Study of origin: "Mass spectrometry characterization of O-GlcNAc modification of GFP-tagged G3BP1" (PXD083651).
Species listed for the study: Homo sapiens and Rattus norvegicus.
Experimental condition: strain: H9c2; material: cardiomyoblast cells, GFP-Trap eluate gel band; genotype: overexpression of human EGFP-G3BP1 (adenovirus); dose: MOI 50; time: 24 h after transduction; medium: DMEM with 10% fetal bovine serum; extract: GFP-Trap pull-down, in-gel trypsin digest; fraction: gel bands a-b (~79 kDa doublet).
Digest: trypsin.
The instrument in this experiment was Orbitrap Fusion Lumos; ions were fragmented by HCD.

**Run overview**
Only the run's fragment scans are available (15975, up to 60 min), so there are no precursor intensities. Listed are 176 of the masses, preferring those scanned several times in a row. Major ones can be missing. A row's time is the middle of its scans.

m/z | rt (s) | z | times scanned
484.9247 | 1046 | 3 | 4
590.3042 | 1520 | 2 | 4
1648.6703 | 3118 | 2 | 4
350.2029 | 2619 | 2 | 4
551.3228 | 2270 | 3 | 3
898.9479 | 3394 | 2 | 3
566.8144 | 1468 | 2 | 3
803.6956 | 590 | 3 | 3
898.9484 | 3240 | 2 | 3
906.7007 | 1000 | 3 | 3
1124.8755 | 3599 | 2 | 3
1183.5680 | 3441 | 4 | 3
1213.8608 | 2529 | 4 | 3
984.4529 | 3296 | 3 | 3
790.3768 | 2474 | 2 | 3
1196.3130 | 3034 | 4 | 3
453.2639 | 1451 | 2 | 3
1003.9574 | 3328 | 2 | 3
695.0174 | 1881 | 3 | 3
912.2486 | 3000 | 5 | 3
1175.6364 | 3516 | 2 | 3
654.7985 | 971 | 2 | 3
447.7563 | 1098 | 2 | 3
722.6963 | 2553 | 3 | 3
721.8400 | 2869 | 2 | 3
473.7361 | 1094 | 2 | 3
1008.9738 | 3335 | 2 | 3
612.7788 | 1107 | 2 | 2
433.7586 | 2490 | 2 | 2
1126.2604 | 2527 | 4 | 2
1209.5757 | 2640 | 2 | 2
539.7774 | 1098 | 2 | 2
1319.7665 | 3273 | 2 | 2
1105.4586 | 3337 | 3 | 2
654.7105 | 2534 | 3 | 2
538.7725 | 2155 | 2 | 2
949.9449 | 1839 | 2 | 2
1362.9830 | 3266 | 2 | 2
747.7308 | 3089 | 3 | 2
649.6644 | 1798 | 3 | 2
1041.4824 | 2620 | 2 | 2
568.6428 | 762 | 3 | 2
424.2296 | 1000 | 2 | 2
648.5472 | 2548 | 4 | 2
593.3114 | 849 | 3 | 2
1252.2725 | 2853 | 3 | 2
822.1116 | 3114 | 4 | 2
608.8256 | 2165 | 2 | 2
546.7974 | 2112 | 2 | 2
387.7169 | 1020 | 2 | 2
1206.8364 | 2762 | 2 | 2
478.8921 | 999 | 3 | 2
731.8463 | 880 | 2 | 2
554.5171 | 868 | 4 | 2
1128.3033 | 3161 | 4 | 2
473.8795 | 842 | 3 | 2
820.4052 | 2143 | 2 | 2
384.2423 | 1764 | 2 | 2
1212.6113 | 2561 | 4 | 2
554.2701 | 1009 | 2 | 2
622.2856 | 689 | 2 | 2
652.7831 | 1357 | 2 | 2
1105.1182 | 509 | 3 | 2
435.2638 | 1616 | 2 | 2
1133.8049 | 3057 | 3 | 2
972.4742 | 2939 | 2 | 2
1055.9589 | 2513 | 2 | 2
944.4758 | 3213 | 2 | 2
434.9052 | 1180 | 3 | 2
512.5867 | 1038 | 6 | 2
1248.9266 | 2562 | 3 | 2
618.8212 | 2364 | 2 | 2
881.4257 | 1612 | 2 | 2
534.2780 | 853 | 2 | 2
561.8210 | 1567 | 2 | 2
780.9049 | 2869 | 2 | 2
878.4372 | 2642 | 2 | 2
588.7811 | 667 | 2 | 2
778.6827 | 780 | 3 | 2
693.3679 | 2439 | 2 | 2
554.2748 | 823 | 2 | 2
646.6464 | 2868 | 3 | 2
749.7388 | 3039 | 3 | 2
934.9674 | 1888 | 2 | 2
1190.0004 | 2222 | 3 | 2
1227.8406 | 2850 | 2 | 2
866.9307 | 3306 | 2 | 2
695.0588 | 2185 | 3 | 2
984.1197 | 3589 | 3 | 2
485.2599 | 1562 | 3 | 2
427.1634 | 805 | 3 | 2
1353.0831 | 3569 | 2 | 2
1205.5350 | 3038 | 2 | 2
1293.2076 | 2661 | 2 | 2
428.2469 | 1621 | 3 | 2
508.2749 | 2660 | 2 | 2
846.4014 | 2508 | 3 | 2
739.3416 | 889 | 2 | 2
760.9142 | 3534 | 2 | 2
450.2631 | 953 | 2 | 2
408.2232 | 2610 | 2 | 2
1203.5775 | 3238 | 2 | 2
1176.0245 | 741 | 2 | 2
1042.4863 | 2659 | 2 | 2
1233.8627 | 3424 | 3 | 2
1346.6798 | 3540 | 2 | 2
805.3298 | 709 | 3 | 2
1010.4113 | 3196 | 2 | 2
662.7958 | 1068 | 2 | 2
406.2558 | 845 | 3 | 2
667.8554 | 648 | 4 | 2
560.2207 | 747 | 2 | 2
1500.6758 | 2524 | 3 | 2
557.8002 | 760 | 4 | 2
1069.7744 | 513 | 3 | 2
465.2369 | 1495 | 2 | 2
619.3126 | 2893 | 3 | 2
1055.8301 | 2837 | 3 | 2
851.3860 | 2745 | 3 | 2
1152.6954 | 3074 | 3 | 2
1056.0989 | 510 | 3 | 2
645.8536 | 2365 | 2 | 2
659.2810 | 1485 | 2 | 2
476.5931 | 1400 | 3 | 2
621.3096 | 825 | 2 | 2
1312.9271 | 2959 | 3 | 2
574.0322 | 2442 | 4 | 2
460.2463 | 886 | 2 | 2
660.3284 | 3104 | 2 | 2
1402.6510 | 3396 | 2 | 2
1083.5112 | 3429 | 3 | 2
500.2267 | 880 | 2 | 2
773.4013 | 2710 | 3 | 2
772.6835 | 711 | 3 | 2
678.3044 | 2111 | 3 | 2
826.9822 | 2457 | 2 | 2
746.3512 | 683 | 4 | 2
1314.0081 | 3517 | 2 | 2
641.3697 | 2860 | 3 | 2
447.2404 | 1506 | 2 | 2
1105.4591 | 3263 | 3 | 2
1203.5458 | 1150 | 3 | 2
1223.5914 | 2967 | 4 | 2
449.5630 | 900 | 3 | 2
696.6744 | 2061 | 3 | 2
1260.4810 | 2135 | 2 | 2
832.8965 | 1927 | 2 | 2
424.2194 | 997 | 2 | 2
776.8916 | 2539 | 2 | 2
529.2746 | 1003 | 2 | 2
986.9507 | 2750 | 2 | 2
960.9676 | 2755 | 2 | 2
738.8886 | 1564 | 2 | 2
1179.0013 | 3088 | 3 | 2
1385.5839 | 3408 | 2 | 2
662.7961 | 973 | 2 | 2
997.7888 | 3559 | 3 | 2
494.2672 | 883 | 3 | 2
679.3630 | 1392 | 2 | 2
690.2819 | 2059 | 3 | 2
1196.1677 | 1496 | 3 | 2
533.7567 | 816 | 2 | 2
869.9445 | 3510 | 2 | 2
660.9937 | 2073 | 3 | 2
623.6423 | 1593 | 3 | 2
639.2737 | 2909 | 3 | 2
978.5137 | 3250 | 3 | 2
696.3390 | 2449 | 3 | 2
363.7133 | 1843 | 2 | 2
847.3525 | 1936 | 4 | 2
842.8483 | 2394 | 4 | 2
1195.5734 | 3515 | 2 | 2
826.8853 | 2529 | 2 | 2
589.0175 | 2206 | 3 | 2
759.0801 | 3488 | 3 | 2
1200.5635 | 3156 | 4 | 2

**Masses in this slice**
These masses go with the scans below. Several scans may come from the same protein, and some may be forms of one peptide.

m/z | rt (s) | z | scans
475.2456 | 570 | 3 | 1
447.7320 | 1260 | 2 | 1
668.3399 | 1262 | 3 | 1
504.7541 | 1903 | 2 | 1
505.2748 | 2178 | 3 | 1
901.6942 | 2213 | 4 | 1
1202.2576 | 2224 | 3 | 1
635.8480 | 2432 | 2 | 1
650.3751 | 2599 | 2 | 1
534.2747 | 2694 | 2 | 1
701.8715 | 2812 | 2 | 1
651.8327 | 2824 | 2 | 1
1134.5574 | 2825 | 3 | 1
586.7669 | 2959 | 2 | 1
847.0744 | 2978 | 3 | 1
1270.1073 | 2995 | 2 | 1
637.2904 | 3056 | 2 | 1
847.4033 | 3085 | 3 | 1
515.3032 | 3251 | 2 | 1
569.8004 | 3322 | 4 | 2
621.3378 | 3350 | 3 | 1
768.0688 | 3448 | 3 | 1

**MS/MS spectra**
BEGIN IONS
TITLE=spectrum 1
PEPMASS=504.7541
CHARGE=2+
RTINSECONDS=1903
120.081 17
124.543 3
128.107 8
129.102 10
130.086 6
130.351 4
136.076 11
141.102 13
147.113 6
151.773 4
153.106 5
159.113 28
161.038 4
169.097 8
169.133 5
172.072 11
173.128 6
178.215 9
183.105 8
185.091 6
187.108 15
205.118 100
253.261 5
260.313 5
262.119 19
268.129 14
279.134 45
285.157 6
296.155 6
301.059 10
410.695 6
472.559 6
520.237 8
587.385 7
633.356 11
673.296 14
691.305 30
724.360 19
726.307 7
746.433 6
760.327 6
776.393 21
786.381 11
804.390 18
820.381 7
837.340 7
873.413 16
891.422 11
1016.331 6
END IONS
Best match: APSTYGGGLSV
Confidence: near certain
Other possibilities: none in contention
Marked peaks: 205.118 = y(2)+ | 169.097 = b(2)+ | 520.237 = b(5)+ | 691.305 = b(8)+ | 804.390 = b(9)+ | 891.422 = b(10)+ | 187.108 = y(2)-H2O+ | 673.296 = b(8)-H2O+ | 786.381 = b(9)-H2O+ | 873.413 = b(10)-H2O+ | 141.102 = a(2)+ | 776.393 = a(9)+ | 172.072 = int(GGG) | 185.091 = int(PS) | 285.157 = int(GGGL) | 136.076 = immonium Y

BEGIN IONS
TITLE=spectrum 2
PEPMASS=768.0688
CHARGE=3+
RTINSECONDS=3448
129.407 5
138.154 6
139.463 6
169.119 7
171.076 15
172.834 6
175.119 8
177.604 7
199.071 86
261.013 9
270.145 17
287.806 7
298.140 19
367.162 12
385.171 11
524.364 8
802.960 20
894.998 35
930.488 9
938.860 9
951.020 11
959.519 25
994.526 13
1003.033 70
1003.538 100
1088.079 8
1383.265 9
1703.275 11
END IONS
Best match: [+26.0157]-DGVSEGQFQQVLHHELLAIR
Confidence: toss-up
Other possibilities: none in contention
Marked peaks: 175.119 = y(1)+ | 894.998 = y(15)++ | 959.519 = y(16)++ | 1003.033 = y(17)++ | 199.071 = b(2)+ | 298.140 = b(3)+ | 385.171 = b(4)+ | 994.526 = y(17)-NH3++ | 367.162 = b(4)-H2O+ | 171.076 = a(2)+ | 270.145 = a(3)+ | 1003.538 = y(17)++ 13C

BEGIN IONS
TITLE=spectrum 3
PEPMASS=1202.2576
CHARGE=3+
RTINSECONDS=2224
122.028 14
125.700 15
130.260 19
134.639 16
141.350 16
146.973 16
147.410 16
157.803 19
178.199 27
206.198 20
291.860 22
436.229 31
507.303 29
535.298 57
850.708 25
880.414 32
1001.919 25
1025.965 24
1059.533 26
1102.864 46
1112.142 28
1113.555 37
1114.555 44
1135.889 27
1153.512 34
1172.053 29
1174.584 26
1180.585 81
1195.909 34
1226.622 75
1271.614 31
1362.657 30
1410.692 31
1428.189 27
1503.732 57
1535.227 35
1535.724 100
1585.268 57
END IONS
Best match: AQVHVSEEGSEPEAM[+15.9949]LQVLGPKPDLPQGTEDTAK as its M+1 isotope
Confidence: toss-up
Other possibilities: AQVHVSEEGSEPEAM[+15.9949]LQ[+0.9840]VLGPKPDLPQGTEDTAK (long shot)
Either deamidation, or the instrument picked a heavier isotope.
Marked peaks (best match): 1059.533 = y(10)+ | 1271.614 = y(12)+ | 1362.657 = y(26)++ | 1535.227 = y(29)++ | 436.229 = b(4)+ | 535.298 = b(5)+ | 880.414 = b(8)+ | 1153.512 = b(11)+ | 507.303 = a(5)+ | 1180.585 = p-CH4SO+++ | 1195.909 = p-H2O+++ | 1535.724 = y(29)++ 13C

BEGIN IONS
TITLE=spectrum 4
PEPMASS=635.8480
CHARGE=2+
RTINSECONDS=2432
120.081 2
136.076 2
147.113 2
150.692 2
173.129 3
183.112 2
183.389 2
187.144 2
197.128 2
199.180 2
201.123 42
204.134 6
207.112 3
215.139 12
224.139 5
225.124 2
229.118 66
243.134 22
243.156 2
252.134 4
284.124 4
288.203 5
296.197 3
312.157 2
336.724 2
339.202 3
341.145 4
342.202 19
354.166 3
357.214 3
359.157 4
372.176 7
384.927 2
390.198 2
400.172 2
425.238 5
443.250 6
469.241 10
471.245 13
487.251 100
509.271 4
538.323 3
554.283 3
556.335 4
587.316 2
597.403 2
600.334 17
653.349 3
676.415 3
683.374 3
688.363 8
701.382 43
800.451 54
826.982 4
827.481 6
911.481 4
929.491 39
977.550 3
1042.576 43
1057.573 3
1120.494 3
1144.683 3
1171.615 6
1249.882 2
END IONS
Best match: VELEVTLPGEGK
Confidence: near certain
Other possibilities: none in contention
Marked peaks: 147.113 = y(1)+ | 204.134 = y(2)+ | 390.198 = y(4)+ | 487.251 = y(5)+ | 600.334 = y(6)+ | 701.382 = y(7)+ | 800.451 = y(8)+ | 929.491 = y(9)+ | 1042.576 = y(10)+ | 1171.615 = y(11)+ | 229.118 = b(2)+ | 342.202 = b(3)+ | 471.245 = b(4)+ | 469.241 = y(5)-H2O+ | 683.374 = y(7)-H2O+ | 911.481 = y(9)-H2O+ | 653.349 = b(6)-H2O+ | 201.123 = a(2)+ | 443.250 = a(4)+ | 187.144 = int(TL-CO) | 197.128 = int(TL-H2O) | 215.139 = int(TL) | 225.124 = int(EL-H2O) | 243.134 = int(EL) | 284.124 = int(PGE) | 341.145 = int(PGEG) | 354.166 = int(ELE-H2O) | 372.176 = int(ELE)

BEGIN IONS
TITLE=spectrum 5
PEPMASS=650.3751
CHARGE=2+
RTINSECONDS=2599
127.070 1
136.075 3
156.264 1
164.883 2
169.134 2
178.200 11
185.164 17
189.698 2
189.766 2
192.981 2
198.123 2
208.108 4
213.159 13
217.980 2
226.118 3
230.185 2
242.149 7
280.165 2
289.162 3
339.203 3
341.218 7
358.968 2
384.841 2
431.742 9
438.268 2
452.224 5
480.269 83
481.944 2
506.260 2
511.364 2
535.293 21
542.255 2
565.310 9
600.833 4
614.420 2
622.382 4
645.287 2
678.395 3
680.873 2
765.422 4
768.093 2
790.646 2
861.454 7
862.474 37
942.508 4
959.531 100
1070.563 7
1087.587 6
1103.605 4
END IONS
Best match: VLQPPSILYGGR
Confidence: near certain
Other possibilities: none in contention
Marked peaks: 289.162 = y(3)+ | 452.224 = y(4)+ | 565.310 = y(5)+ | 678.395 = y(6)+ | 765.422 = y(7)+ | 862.474 = y(8)+ | 431.742 = y(8)++ | 959.531 = y(9)+ | 480.269 = y(9)++ | 1087.587 = y(10)+ | 600.833 = y(11)++ | 213.159 = b(2)+ | 341.218 = b(3)+ | 438.268 = b(4)+ | 942.508 = y(9)-NH3+ | 1070.563 = y(10)-NH3+ | 535.293 = y(10)-H2O++ | 185.164 = a(2)+ | 198.123 = int(QP-CO) | 226.118 = int(QP) | 242.149 = int(LQ) | 339.203 = int(LQP) | 136.075 = immonium Y

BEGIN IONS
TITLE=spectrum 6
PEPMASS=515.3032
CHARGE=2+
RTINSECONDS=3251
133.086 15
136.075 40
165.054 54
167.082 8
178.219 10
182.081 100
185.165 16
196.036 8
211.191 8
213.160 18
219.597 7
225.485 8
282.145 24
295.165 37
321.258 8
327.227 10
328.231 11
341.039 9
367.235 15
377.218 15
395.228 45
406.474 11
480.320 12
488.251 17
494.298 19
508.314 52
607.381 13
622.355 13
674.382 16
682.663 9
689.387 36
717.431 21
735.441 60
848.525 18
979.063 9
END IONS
Against scan 5, this peptide measures about 270.14 Da lighter. Recurring here: that scan's b(2)+. Shifted by that mass: that scan's y(4)+ to 182.081 (y(1)+ here), y(5)+ to 295.165 (y(2)+ here), y(9)+ to 689.387 (y(6)+ here).
Best match: VLQPPSILY
Confidence: near certain
Other possibilities: none in contention
Marked peaks: 182.081 = y(1)+ | 295.165 = y(2)+ | 689.387 = y(6)+ | 213.160 = b(2)+ | 622.355 = b(6)+ | 735.441 = b(7)+ | 848.525 = b(8)+ | 717.431 = b(7)-H2O+ | 185.165 = a(2)+ | 282.145 = int(PPS) | 395.228 = int(PPSI) | 508.314 = int(PPSIL) | 136.075 = immonium Y

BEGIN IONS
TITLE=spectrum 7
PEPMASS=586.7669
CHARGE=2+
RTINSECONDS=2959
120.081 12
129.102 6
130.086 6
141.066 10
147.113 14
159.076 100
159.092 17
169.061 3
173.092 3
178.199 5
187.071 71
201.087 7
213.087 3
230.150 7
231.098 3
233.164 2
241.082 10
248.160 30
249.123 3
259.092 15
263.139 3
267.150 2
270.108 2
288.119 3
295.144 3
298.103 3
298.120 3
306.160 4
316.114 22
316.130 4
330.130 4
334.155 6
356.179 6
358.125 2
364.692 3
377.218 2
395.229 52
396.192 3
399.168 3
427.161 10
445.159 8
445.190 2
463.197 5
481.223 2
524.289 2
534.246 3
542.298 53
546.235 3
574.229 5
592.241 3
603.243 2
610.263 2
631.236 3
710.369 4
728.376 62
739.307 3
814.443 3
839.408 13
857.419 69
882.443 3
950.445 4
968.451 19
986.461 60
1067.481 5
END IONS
Best match: DAEEWFFTK
Confidence: near certain
Other possibilities: none in contention
Marked peaks: 147.113 = y(1)+ | 248.160 = y(2)+ | 395.229 = y(3)+ | 542.298 = y(4)+ | 728.376 = y(5)+ | 364.692 = y(5)++ | 857.419 = y(6)+ | 986.461 = y(7)+ | 187.071 = b(2)+ | 316.114 = b(3)+ | 445.159 = b(4)+ | 631.236 = b(5)+ | 129.102 = y(1)-H2O+ | 130.086 = y(1)-NH3+ | 230.150 = y(2)-H2O+ | 377.218 = y(3)-H2O+ | 524.289 = y(4)-H2O+ | 263.139 = y(4)-NH3++ | 710.369 = y(5)-H2O+ | 356.179 = y(5)-NH3++ | 839.408 = y(6)-H2O+ | 968.451 = y(7)-H2O+ | 169.061 = b(2)-H2O+ | 298.103 = b(3)-H2O+ | 159.076 = a(2)+ | 288.119 = a(3)+ | 603.243 = a(5)+ | 173.092 = int(AE-CO) | 201.087 = int(AE) | 231.098 = int(EE-CO) | 241.082 = int(EE-H2O) | 249.123 = int(FT) | 259.092 = int(EE) | 267.150 = int(FF-CO) | 295.144 = int(FF) | 298.120 = int(EW-H2O) | 306.160 = int(WF-CO) | 316.130 = int(EW) | 330.130 = int(AEE) | 334.155 = int(WF) | 396.192 = int(FFT) | 445.190 = int(EWF-H2O) | 463.197 = int(EWF) | 481.223 = int(WFF) | 592.241 = int(EEWF) | 610.263 = int(EWFF) | 120.081 = immonium F | 159.092 = immonium W

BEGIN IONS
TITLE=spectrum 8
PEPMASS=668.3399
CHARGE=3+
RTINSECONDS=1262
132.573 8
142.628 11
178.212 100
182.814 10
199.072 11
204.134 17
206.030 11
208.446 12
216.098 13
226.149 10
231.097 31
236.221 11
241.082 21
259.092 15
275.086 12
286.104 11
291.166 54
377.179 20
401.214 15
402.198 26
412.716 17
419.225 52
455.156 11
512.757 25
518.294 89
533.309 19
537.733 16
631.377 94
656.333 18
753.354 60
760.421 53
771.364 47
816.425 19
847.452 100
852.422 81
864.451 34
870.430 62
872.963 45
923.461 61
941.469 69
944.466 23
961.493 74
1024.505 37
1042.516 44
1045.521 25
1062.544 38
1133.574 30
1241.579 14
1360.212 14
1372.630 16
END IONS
Best match: EELNREVATNSELVQSGK
Confidence: near certain
Other possibilities: none in contention
Marked peaks: 204.134 = y(2)+ | 291.166 = y(3)+ | 419.225 = y(4)+ | 518.294 = y(5)+ | 631.377 = y(6)+ | 760.421 = y(7)+ | 847.452 = y(8)+ | 961.493 = y(9)+ | 1062.544 = y(10)+ | 1133.574 = y(11)+ | 816.425 = y(15)++ | 872.963 = y(16)++ | 259.092 = b(2)+ | 771.364 = b(6)+ | 870.430 = b(7)+ | 941.469 = b(8)+ | 1042.516 = b(9)+ | 1372.630 = b(12)+ | 401.214 = y(4)-H2O+ | 402.198 = y(4)-NH3+ | 944.466 = y(9)-NH3+ | 1045.521 = y(10)-NH3+ | 864.451 = y(16)-NH3++ | 241.082 = b(2)-H2O+ | 753.354 = b(6)-H2O+ | 377.179 = b(6)-H2O++ | 852.422 = b(7)-H2O+ | 923.461 = b(8)-H2O+ | 1024.505 = b(9)-H2O+ | 512.757 = b(9)-H2O++ | 231.097 = a(2)+ | 216.098 = int(TN)

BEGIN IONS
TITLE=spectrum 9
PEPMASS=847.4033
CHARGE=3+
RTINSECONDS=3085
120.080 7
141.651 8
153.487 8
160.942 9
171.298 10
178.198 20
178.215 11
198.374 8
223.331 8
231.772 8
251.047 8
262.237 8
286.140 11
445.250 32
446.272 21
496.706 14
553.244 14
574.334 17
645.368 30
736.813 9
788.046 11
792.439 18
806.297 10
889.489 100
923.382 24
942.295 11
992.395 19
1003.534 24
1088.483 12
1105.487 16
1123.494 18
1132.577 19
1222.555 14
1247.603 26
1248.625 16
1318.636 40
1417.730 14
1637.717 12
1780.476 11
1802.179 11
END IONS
Best match: VSN[+0.9840]SGGSM[+15.9949]SVSLVADENPFAQSALR
Confidence: likely
Other possibilities: none in contention
Marked peaks: 446.272 = y(4)+ | 574.334 = y(5)+ | 645.368 = y(6)+ | 792.439 = y(7)+ | 889.489 = y(8)+ | 445.250 = y(8)++ | 1003.534 = y(9)+ | 1132.577 = y(10)+ | 1247.603 = y(11)+ | 1318.636 = y(12)+ | 923.382 = b(10)+ | 1123.494 = b(12)+ | 1222.555 = b(13)+ | 806.297 = b(9)-H2O+ | 992.395 = b(11)-H2O+ | 1105.487 = b(12)-H2O+ | 286.140 = int(VAD) | 120.080 = immonium F

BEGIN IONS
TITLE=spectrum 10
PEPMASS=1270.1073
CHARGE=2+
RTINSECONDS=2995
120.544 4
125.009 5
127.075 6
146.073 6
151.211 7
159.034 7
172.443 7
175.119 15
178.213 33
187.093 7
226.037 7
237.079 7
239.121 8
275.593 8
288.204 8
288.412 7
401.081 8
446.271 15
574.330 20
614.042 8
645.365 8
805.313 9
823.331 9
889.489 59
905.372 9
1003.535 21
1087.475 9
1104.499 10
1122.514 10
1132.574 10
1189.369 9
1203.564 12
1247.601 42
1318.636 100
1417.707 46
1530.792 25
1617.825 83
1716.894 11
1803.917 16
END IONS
Best match: VSNSGGSM[+15.9949]SVSLVADENPFAQSALR
Confidence: near certain
Other possibilities: none in contention
Marked peaks: 175.119 = y(1)+ | 288.204 = y(2)+ | 446.271 = y(4)+ | 574.330 = y(5)+ | 645.365 = y(6)+ | 889.489 = y(8)+ | 1003.535 = y(9)+ | 1132.574 = y(10)+ | 1247.601 = y(11)+ | 1318.636 = y(12)+ | 1417.707 = y(13)+ | 1530.792 = y(14)+ | 1617.825 = y(15)+ | 1716.894 = y(16)+ | 1803.917 = y(17)+ | 823.331 = b(9)+ | 1122.514 = b(12)+ | 805.313 = b(9)-H2O+ | 905.372 = b(10)-NH3+ | 1104.499 = b(12)-H2O+ | 1203.564 = b(13)-H2O+

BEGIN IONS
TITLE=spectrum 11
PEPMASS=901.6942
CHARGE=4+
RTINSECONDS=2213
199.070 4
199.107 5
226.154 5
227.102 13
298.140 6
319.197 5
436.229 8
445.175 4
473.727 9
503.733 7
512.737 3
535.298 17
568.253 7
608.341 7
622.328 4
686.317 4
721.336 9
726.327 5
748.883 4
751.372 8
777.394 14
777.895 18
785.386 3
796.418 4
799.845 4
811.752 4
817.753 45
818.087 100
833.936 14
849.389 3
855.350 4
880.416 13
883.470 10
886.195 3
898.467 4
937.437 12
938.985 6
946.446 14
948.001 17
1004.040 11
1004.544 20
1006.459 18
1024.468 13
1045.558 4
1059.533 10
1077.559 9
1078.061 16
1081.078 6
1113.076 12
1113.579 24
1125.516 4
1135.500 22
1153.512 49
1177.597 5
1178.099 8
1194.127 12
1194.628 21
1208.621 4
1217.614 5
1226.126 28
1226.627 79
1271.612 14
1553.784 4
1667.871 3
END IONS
Best match: AQVHVSEEGSEPEAM[+15.9949]LQVLGPKPDLPQGTEDTAK
Confidence: near certain
Other possibilities: none in contention
Marked peaks: 319.197 = y(3)+ | 721.336 = y(7)+ | 849.389 = y(8)+ | 946.446 = y(9)+ | 473.727 = y(9)++ | 1059.533 = y(10)+ | 1271.612 = y(12)+ | 748.883 = y(14)++ | 1553.784 = y(15)+ | 777.394 = y(15)++ | 833.936 = y(16)++ | 883.470 = y(17)++ | 1004.040 = y(19)++ | 1077.559 = y(20)++ | 1113.076 = y(21)++ | 1177.597 = y(22)++ | 1226.126 = y(23)++ | 817.753 = y(23)+++ | 436.229 = b(4)+ | 535.298 = b(5)+ | 622.328 = b(6)+ | 751.372 = b(7)+ | 880.416 = b(8)+ | 937.437 = b(9)+ | 1024.468 = b(10)+ | 512.737 = b(10)++ | 1153.512 = b(11)+ | 938.985 = y(18)-NH3++ | 1045.558 = y(20)-CH4SO++ | 1081.078 = y(21)-CH4SO++ | 1194.127 = y(23)-CH4SO++ | 1217.614 = y(23)-NH3++ | 1006.459 = b(10)-H2O+ | 503.733 = b(10)-H2O++ | 1135.500 = b(11)-H2O+ | 568.253 = b(11)-H2O++ | 1125.516 = a(11)+ | 199.107 = int(EP-CO) | 226.154 = int(PK) | 227.102 = int(EP) | 298.140 = int(PEA) | 445.175 = int(PEAM[+15.9949]) | 686.317 = int(PEAM[+15.9949]LQ) | 777.895 = y(15)++ 13C | 818.087 = y(23)+++ 13C | 1004.544 = y(19)++ 13C | 1078.061 = y(20)++ 13C | 1113.579 = y(21)++ 13C | 1178.099 = y(22)++ 13C | 1194.628 = y(23)-CH4SO++ 13C | 1226.627 = y(23)++ 13C

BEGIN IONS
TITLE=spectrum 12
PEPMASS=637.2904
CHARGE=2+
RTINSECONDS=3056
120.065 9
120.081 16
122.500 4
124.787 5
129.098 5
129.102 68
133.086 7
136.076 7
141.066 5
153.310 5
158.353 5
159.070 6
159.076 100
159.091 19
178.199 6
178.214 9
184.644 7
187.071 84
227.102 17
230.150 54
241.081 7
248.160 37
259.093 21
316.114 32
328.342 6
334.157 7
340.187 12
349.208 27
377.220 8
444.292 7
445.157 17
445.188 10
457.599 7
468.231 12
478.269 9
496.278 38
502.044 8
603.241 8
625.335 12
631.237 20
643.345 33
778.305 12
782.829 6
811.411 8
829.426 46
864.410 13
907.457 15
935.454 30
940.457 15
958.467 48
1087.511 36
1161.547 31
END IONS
Compared with scan 7, the neutral mass is about 101.05 Da heavier. Recurring here: scan 7's b(2)+, b(3)+, b(4)+ and b(5)+. Moved by the same mass: scan 7's y(1)+ to 248.160 (y(2)+ here), y(2)+ to 349.208 (y(3)+ here), y(3)+ to 496.278 (y(4)+ here), y(4)+ to 643.345 (y(5)+ here), y(5)+ to 829.426 (y(6)+ here).
Best match: DAEEWFFTKT
Confidence: near certain
Other possibilities: none in contention
Marked peaks: 120.065 = y(1)+ | 248.160 = y(2)+ | 349.208 = y(3)+ | 496.278 = y(4)+ | 643.345 = y(5)+ | 829.426 = y(6)+ | 958.467 = y(7)+ | 1087.511 = y(8)+ | 187.071 = b(2)+ | 316.114 = b(3)+ | 445.157 = b(4)+ | 631.237 = b(5)+ | 778.305 = b(6)+ | 230.150 = y(2)-H2O+ | 478.269 = y(4)-H2O+ | 625.335 = y(5)-H2O+ | 811.411 = y(6)-H2O+ | 940.457 = y(7)-H2O+ | 159.076 = a(2)+ | 603.241 = a(5)+ | 241.081 = int(EE-H2O) | 259.093 = int(EE) | 334.157 = int(WF) | 377.220 = int(FTK) | 120.081 = immonium F | 159.091 = immonium W

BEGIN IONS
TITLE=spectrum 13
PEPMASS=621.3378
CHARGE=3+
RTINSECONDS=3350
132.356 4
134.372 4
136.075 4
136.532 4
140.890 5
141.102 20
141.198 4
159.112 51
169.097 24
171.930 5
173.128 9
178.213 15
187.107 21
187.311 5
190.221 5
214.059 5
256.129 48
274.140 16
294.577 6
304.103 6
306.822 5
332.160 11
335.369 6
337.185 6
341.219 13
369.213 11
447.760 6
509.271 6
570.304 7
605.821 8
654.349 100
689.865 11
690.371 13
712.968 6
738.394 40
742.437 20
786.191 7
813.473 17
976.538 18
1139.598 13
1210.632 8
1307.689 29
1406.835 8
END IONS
Best match: SVSIPAPAYYAHLVAFR
Confidence: near certain
Other possibilities: none in contention
Marked peaks: 742.437 = y(6)+ | 813.473 = y(7)+ | 976.538 = y(8)+ | 1139.598 = y(9)+ | 570.304 = y(9)++ | 1210.632 = y(10)+ | 605.821 = y(10)++ | 1307.689 = y(11)+ | 654.349 = y(11)++ | 689.865 = y(12)++ | 738.394 = y(13)++ | 187.107 = b(2)+ | 274.140 = b(3)+ | 169.097 = b(2)-H2O+ | 256.129 = b(3)-H2O+ | 369.213 = b(4)-H2O+ | 159.112 = a(2)+ | 332.160 = int(PAY) | 337.185 = int(PAPA) | 136.075 = immonium Y | 690.371 = y(12)++ 13C

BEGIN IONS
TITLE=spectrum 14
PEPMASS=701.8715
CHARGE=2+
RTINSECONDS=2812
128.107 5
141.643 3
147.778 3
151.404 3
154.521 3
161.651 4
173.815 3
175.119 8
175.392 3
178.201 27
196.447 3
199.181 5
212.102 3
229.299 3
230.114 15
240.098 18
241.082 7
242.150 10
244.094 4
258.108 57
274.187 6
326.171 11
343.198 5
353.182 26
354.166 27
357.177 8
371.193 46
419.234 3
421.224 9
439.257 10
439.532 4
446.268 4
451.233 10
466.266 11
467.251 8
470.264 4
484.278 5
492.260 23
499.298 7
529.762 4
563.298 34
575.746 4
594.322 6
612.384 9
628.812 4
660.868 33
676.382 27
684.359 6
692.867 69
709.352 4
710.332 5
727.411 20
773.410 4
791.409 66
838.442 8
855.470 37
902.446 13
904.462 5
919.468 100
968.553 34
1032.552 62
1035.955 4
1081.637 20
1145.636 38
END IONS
Best match: QEIIQDLAAM[+15.9949]VR
Confidence: near certain
Other possibilities: none in contention
Marked peaks: 175.119 = y(1)+ | 274.187 = y(2)+ | 421.224 = y(3)+ | 492.260 = y(4)+ | 563.298 = y(5)+ | 676.382 = y(6)+ | 791.409 = y(7)+ | 919.468 = y(8)+ | 1032.552 = y(9)+ | 1145.636 = y(10)+ | 258.108 = b(2)+ | 371.193 = b(3)+ | 484.278 = b(4)+ | 499.298 = y(5)-CH4SO+ | 612.384 = y(6)-CH4SO+ | 727.411 = y(7)-CH4SO+ | 855.470 = y(8)-CH4SO+ | 902.446 = y(8)-NH3+ | 451.233 = y(8)-H2O++ | 968.553 = y(9)-CH4SO+ | 1081.637 = y(10)-CH4SO+ | 240.098 = b(2)-H2O+ | 241.082 = b(2)-NH3+ | 353.182 = b(3)-H2O+ | 354.166 = b(3)-NH3+ | 466.266 = b(4)-H2O+ | 467.251 = b(4)-NH3+ | 594.322 = b(5)-H2O+ | 709.352 = b(6)-H2O+ | 710.332 = b(6)-NH3+ | 230.114 = a(2)+ | 343.198 = a(3)+ | 692.867 = p-H2O++ | 242.150 = int(IQ) | 244.094 = int(QD) | 357.177 = int(IQD) | 470.264 = int(IIQD)

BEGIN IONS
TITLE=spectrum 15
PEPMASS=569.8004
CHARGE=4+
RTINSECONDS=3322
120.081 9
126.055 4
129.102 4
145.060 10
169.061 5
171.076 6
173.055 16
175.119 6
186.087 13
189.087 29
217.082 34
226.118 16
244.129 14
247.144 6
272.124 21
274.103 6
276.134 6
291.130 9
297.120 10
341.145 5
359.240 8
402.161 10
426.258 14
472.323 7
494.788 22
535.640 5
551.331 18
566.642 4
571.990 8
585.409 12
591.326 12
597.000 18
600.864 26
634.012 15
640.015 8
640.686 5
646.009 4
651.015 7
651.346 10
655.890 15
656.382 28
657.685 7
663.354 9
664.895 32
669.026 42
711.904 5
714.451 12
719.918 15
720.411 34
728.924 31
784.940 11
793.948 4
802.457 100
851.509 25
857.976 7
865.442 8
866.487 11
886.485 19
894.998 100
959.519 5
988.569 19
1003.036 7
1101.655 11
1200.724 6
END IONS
Best match: DGVSEGQFQQVLHHELLAIR
Confidence: near certain
Other possibilities: none in contention
Marked peaks: 175.119 = y(1)+ | 359.240 = y(3)+ | 472.323 = y(4)+ | 585.409 = y(5)+ | 714.451 = y(6)+ | 851.509 = y(7)+ | 426.258 = y(7)++ | 988.569 = y(8)+ | 494.788 = y(8)++ | 1101.655 = y(9)+ | 551.331 = y(9)++ | 1200.724 = y(10)+ | 600.864 = y(10)++ | 664.895 = y(11)++ | 728.924 = y(12)++ | 802.457 = y(13)++ | 866.487 = y(14)++ | 894.998 = y(15)++ | 597.000 = y(15)+++ | 959.519 = y(16)++ | 640.015 = y(16)+++ | 1003.036 = y(17)++ | 669.026 = y(17)+++ | 173.055 = b(2)+ | 272.124 = b(3)+ | 655.890 = y(11)-H2O++ | 656.382 = y(11)-NH3++ | 719.918 = y(12)-H2O++ | 720.411 = y(12)-NH3++ | 793.948 = y(13)-NH3++ | 857.976 = y(14)-NH3++ | 886.485 = y(15)-NH3++ | 341.145 = b(4)-H2O+ | 145.060 = a(2)+ | 244.129 = a(3)+ | 186.087 = int(GQ) | 189.087 = int(SE-CO) | 217.082 = int(SE) | 274.103 = int(SEG) | 276.134 = int(QF) | 402.161 = int(SEGQ) | 120.081 = immonium F

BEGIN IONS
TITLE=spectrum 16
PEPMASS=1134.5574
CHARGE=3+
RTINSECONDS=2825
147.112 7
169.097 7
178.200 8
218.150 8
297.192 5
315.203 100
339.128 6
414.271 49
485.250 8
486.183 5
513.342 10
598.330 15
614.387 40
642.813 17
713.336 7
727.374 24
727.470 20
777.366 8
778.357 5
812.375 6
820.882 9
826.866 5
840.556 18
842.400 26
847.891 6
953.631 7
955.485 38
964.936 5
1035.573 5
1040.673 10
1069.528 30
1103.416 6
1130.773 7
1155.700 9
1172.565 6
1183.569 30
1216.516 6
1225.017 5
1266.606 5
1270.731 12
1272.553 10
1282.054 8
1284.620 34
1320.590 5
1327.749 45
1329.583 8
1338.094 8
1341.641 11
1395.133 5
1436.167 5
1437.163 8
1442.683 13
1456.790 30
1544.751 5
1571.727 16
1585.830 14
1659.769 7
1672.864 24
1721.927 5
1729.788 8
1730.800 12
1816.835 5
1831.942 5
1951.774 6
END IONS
Best match: RAEQIEDINNTGTESASEEGDDSLLITVVPAK
Confidence: near certain
Other possibilities: none in contention
Marked peaks: 147.112 = y(1)+ | 218.150 = y(2)+ | 315.203 = y(3)+ | 414.271 = y(4)+ | 513.342 = y(5)+ | 614.387 = y(6)+ | 727.470 = y(7)+ | 840.556 = y(8)+ | 953.631 = y(9)+ | 1040.673 = y(10)+ | 1155.700 = y(11)+ | 1270.731 = y(12)+ | 1327.749 = y(13)+ | 1456.790 = y(14)+ | 1585.830 = y(15)+ | 1672.864 = y(16)+ | 485.250 = b(4)+ | 598.330 = b(5)+ | 727.374 = b(6)+ | 842.400 = b(7)+ | 955.485 = b(8)+ | 1069.528 = b(9)+ | 1183.569 = b(10)+ | 1284.620 = b(11)+ | 642.813 = b(11)++ | 1341.641 = b(12)+ | 1442.683 = b(13)+ | 1571.727 = b(14)+ | 1729.788 = b(16)+ | 1816.835 = b(17)+ | 1225.017 = b(23)++ | 1338.094 = b(25)++ | 297.192 = y(3)-H2O+ | 1266.606 = b(11)-H2O+ | 713.336 = b(13)-NH3++ | 777.366 = b(14)-H2O++ | 820.882 = b(15)-H2O++ | 964.936 = b(18)-NH3++ | 1272.553 = b(24)-H2O++ | 1329.583 = b(25)-NH3++ | 1436.167 = b(27)-H2O++ | 169.097 = int(PA) | 1730.800 = b(16)+ 13C

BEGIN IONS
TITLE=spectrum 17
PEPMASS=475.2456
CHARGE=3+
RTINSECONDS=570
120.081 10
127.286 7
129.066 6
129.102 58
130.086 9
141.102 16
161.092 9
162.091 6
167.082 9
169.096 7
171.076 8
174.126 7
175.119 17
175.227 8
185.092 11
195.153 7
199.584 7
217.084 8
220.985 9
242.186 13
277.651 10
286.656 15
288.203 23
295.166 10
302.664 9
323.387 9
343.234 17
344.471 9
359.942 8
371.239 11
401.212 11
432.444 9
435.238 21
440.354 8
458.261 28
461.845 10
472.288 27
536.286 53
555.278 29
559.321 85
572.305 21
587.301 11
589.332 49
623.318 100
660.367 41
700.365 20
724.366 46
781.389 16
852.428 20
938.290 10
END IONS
Best match: KLTDNQTSTM[+15.9949]IR
Confidence: near certain
Other possibilities: none in contention
Marked peaks: 175.119 = y(1)+ | 288.203 = y(2)+ | 435.238 = y(3)+ | 536.286 = y(4)+ | 623.318 = y(5)+ | 724.366 = y(6)+ | 852.428 = y(7)+ | 242.186 = b(2)+ | 343.234 = b(3)+ | 458.261 = b(4)+ | 572.305 = b(5)+ | 286.656 = b(5)++ | 700.365 = b(6)+ | 401.212 = b(7)++ | 371.239 = y(3)-CH4SO+ | 472.288 = y(4)-CH4SO+ | 559.321 = y(5)-CH4SO+ | 660.367 = y(6)-CH4SO+ | 555.278 = b(5)-NH3+ | 277.651 = b(5)-H2O++ | 217.084 = int(TD)

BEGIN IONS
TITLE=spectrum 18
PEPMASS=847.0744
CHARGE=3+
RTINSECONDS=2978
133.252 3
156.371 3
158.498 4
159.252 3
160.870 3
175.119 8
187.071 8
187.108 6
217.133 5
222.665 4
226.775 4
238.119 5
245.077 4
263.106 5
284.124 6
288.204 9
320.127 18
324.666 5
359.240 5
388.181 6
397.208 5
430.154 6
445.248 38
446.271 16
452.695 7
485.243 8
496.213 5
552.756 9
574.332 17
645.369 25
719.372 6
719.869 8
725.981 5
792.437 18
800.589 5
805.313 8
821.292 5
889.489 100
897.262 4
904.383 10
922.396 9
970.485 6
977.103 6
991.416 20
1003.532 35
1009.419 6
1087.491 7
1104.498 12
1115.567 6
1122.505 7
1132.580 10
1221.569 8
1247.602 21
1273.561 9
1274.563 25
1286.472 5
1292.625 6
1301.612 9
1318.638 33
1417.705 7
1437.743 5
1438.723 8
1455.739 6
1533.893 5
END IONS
Same neutral mass as scan 10, in a different charge state and at about the same time. Recurring here: scan 10's y(5)+, y(6)+, y(8)+, y(9)+, y(10)+, y(11)+, y(12)+ and y(13)+.
Best match: VSNSGGSM[+15.9949]SVSLVADENPFAQSALR
Confidence: near certain
Other possibilities: none in contention
Marked peaks: 175.119 = y(1)+ | 288.204 = y(2)+ | 359.240 = y(3)+ | 446.271 = y(4)+ | 574.332 = y(5)+ | 645.369 = y(6)+ | 792.437 = y(7)+ | 889.489 = y(8)+ | 445.248 = y(8)++ | 1003.532 = y(9)+ | 1132.580 = y(10)+ | 1247.602 = y(11)+ | 1318.638 = y(12)+ | 1417.705 = y(13)+ | 187.108 = b(2)+ | 388.181 = b(4)+ | 922.396 = b(10)+ | 1009.419 = b(11)+ | 1122.505 = b(12)+ | 1221.569 = b(13)+ | 1292.625 = b(14)+ | 1301.612 = y(12)-NH3+ | 284.124 = b(3)-NH3+ | 805.313 = b(9)-H2O+ | 904.383 = b(10)-H2O+ | 991.416 = b(11)-H2O+ | 1104.498 = b(12)-H2O+ | 187.071 = int(AD) | 245.077 = int(DE) | 430.154 = int(ADEN)

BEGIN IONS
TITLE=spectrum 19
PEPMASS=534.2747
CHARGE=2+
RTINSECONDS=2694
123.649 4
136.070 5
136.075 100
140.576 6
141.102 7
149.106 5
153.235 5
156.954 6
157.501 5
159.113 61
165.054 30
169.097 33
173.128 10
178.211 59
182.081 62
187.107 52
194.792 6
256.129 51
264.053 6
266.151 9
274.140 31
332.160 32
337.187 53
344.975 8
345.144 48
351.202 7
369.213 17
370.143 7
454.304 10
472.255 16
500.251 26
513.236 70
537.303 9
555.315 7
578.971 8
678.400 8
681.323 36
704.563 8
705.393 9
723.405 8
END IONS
Relative to scan 13, this peptide measures about 794.46 Da lighter. The peaks in common include that scan's b(2)+ and b(3)+. Moved by the same mass: that scan's y(8)+ to 182.081 (y(1)+ here), y(9)+ to 345.144 (y(2)+ here), y(11)+ to 513.236 (y(4)+ here).
Best match: SVSIPAPAYY
Confidence: near certain
Other possibilities: none in contention
Marked peaks: 182.081 = y(1)+ | 345.144 = y(2)+ | 513.236 = y(4)+ | 681.323 = y(6)+ | 187.107 = b(2)+ | 274.140 = b(3)+ | 555.315 = b(6)+ | 723.405 = b(8)+ | 169.097 = b(2)-H2O+ | 256.129 = b(3)-H2O+ | 369.213 = b(4)-H2O+ | 537.303 = b(6)-H2O+ | 705.393 = b(8)-H2O+ | 159.113 = a(2)+ | 266.151 = int(PAP) | 332.160 = int(PAY) | 337.187 = int(PAPA) | 500.251 = int(PAPAY) | 136.075 = immonium Y

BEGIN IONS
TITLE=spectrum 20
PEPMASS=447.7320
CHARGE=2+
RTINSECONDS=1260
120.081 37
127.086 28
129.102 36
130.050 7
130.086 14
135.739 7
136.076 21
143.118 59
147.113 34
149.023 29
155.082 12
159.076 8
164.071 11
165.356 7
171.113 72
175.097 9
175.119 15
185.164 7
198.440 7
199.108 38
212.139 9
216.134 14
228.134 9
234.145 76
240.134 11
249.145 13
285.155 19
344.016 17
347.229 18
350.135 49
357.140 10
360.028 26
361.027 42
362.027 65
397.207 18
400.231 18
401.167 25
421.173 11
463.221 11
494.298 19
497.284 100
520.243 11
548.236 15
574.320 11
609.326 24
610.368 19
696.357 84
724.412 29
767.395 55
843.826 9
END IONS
Best match: [+26.0157]-TASDFISK
Confidence: very likely
Other possibilities: none in contention
Marked peaks: 147.113 = y(1)+ | 234.145 = y(2)+ | 347.229 = y(3)+ | 494.298 = y(4)+ | 609.326 = y(5)+ | 696.357 = y(6)+ | 767.395 = y(7)+ | 199.108 = b(2)+ | 401.167 = b(4)+ | 548.236 = b(5)+ | 129.102 = y(1)-H2O+ | 130.086 = y(1)-NH3+ | 216.134 = y(2)-H2O+ | 171.113 = a(2)+ | 520.243 = a(5)+ | 159.076 = int(AS) | 350.135 = int(SDF) | 421.173 = int(ASDF) | 463.221 = int(SDFI) | 120.081 = immonium F

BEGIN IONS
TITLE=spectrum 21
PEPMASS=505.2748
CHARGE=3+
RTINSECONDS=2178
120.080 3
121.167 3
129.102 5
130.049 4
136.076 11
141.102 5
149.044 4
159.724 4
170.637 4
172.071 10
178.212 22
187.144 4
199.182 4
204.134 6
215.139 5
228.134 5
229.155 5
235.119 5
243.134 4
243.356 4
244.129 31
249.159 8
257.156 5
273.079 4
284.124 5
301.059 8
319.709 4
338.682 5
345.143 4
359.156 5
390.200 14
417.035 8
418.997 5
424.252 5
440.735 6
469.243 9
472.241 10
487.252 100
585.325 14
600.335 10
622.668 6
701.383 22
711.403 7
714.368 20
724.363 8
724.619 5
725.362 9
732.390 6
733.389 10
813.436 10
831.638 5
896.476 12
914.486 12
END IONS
Against scan 4, this peptide measures about 243.12 Da heavier. Shared peaks include that scan's y(2)+, y(4)+, y(5)+, y(6)+ and y(7)+. Shifted by that mass: scan 4's b(2)+ to 472.241 (b(4)+ here), b(3)+ to 585.325 (b(5)+ here), b(4)+ to 714.368 (b(6)+ here).
Best match: DKVELEVTLPGEGK
Confidence: near certain
Other possibilities: none in contention
Marked peaks: 204.134 = y(2)+ | 390.200 = y(4)+ | 487.252 = y(5)+ | 600.335 = y(6)+ | 701.383 = y(7)+ | 244.129 = b(2)+ | 472.241 = b(4)+ | 585.325 = b(5)+ | 714.368 = b(6)+ | 813.436 = b(7)+ | 914.486 = b(8)+ | 129.102 = y(1)-H2O+ | 469.243 = y(5)-H2O+ | 896.476 = b(8)-H2O+ | 187.144 = int(TL-CO) | 215.139 = int(TL) | 243.134 = int(EL) | 284.124 = int(PGE)

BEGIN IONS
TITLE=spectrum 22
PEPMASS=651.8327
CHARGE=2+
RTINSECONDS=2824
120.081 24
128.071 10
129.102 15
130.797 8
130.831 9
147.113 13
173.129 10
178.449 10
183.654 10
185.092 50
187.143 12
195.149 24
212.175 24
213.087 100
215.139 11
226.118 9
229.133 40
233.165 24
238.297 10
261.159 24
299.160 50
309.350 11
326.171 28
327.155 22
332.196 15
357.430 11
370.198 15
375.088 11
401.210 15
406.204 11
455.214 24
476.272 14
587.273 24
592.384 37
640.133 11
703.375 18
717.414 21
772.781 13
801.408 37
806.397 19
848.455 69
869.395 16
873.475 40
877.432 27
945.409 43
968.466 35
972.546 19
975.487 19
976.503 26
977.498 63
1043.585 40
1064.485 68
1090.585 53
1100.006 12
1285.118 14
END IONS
Best match: [+26.0157]-ADLEMQIESLK
Confidence: likely
Other possibilities: none in contention
Marked peaks: 147.113 = y(1)+ | 476.272 = y(4)+ | 717.414 = y(6)+ | 848.455 = y(7)+ | 977.498 = y(8)+ | 1090.585 = y(9)+ | 213.087 = b(2)+ | 326.171 = b(3)+ | 455.214 = b(4)+ | 129.102 = y(1)-H2O+ | 185.092 = a(2)+

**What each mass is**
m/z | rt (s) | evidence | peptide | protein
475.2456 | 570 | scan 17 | KLTDNQTSTM[+15.9949]IR | AGO2
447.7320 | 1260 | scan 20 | [+26.0157]-TASDFISK | Gsn
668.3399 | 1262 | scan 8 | EELNREVATNSELVQSGK | KRT14 of Homo sapiens (or a close relative), a contaminant
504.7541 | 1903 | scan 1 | APSTYGGGLSV | KRT14 of Homo sapiens (or a close relative), a contaminant
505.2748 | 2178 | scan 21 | DKVELEVTLPGEGK | AGO2
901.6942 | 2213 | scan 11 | AQVHVSEEGSEPEAM[+15.9949]LQVLGPKPDLPQGTEDTAK | Gsn
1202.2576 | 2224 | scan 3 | AQVHVSEEGSEPEAM[+15.9949]LQVLGPKPDLPQGTEDTAK as its M+1 isotope (uncertain) | Gsn, if the peptide is right
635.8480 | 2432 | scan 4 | VELEVTLPGEGK | AGO2
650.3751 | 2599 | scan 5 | VLQPPSILYGGR | AGO2
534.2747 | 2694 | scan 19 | SVSIPAPAYY | AGO2 (or a close relative)
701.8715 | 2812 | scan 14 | QEIIQDLAAM[+15.9949]VR | AGO2
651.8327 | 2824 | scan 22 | [+26.0157]-ADLEMQIESLK (uncertain) | KRT14 of Homo sapiens (or a close relative), a contaminant, if the peptide is right
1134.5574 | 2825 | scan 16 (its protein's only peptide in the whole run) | RAEQIEDINNTGTESASEEGDDSLLITVVPAK | Nexn (or a close relative) (rests on one peptide)
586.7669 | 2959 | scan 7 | DAEEWFFTK | KRT14 of Homo sapiens (or a close relative), a contaminant
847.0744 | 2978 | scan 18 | VSNSGGSM[+15.9949]SVSLVADENPFAQSALR | Gsn
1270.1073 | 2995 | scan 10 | VSNSGGSM[+15.9949]SVSLVADENPFAQSALR | Gsn
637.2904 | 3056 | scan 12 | DAEEWFFTKT | KRT14 of Homo sapiens (or a close relative), a contaminant
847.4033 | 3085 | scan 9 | VSN[+0.9840]SGGSM[+15.9949]SVSLVADENPFAQSALR (uncertain) | Gsn, if the peptide is right
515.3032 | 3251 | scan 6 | VLQPPSILY | AGO2
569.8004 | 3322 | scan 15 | DGVSEGQFQQVLHHELLAIR | AGO2
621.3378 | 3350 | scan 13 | SVSIPAPAYYAHLVAFR | AGO2 (or a close relative)
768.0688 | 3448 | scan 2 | [+26.0157]-DGVSEGQFQQVLHHELLAIR (only a guess) | AGO2, if the peptide is right

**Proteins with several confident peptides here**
- Scans 1, 7, 8 and 12: 4 peptides of Keratin, type I cytoskeletal 14 (KRT14, P02533, Homo sapiens), a common contaminant. These scans cover residues 42-52 and 301-328 of its 472 residues. Each could also come from a close relative. Scan 22 may belong here too.
- Scans 4, 5, 6, 13, 14, 15, 17, 19 and 21: 9 peptides of Protein argonaute-2 (AGO2, Q9UKV8, Homo sapiens). These scans cover residues 111-124, 355-366, 412-423, 636-647, 669-688 and 796-812 of its 859 residues. 2 of the peptides could also come from a close relative. Scan 2 may belong here too.
- Scans 10, 11, 18 and 20: 3 peptides of Gelsolin (Gsn, Q68FP1, Rattus norvegicus). These scans cover residues 254-287, 301-325 and 359-366 of its 780 residues. Scans 3 and 9 may belong here too.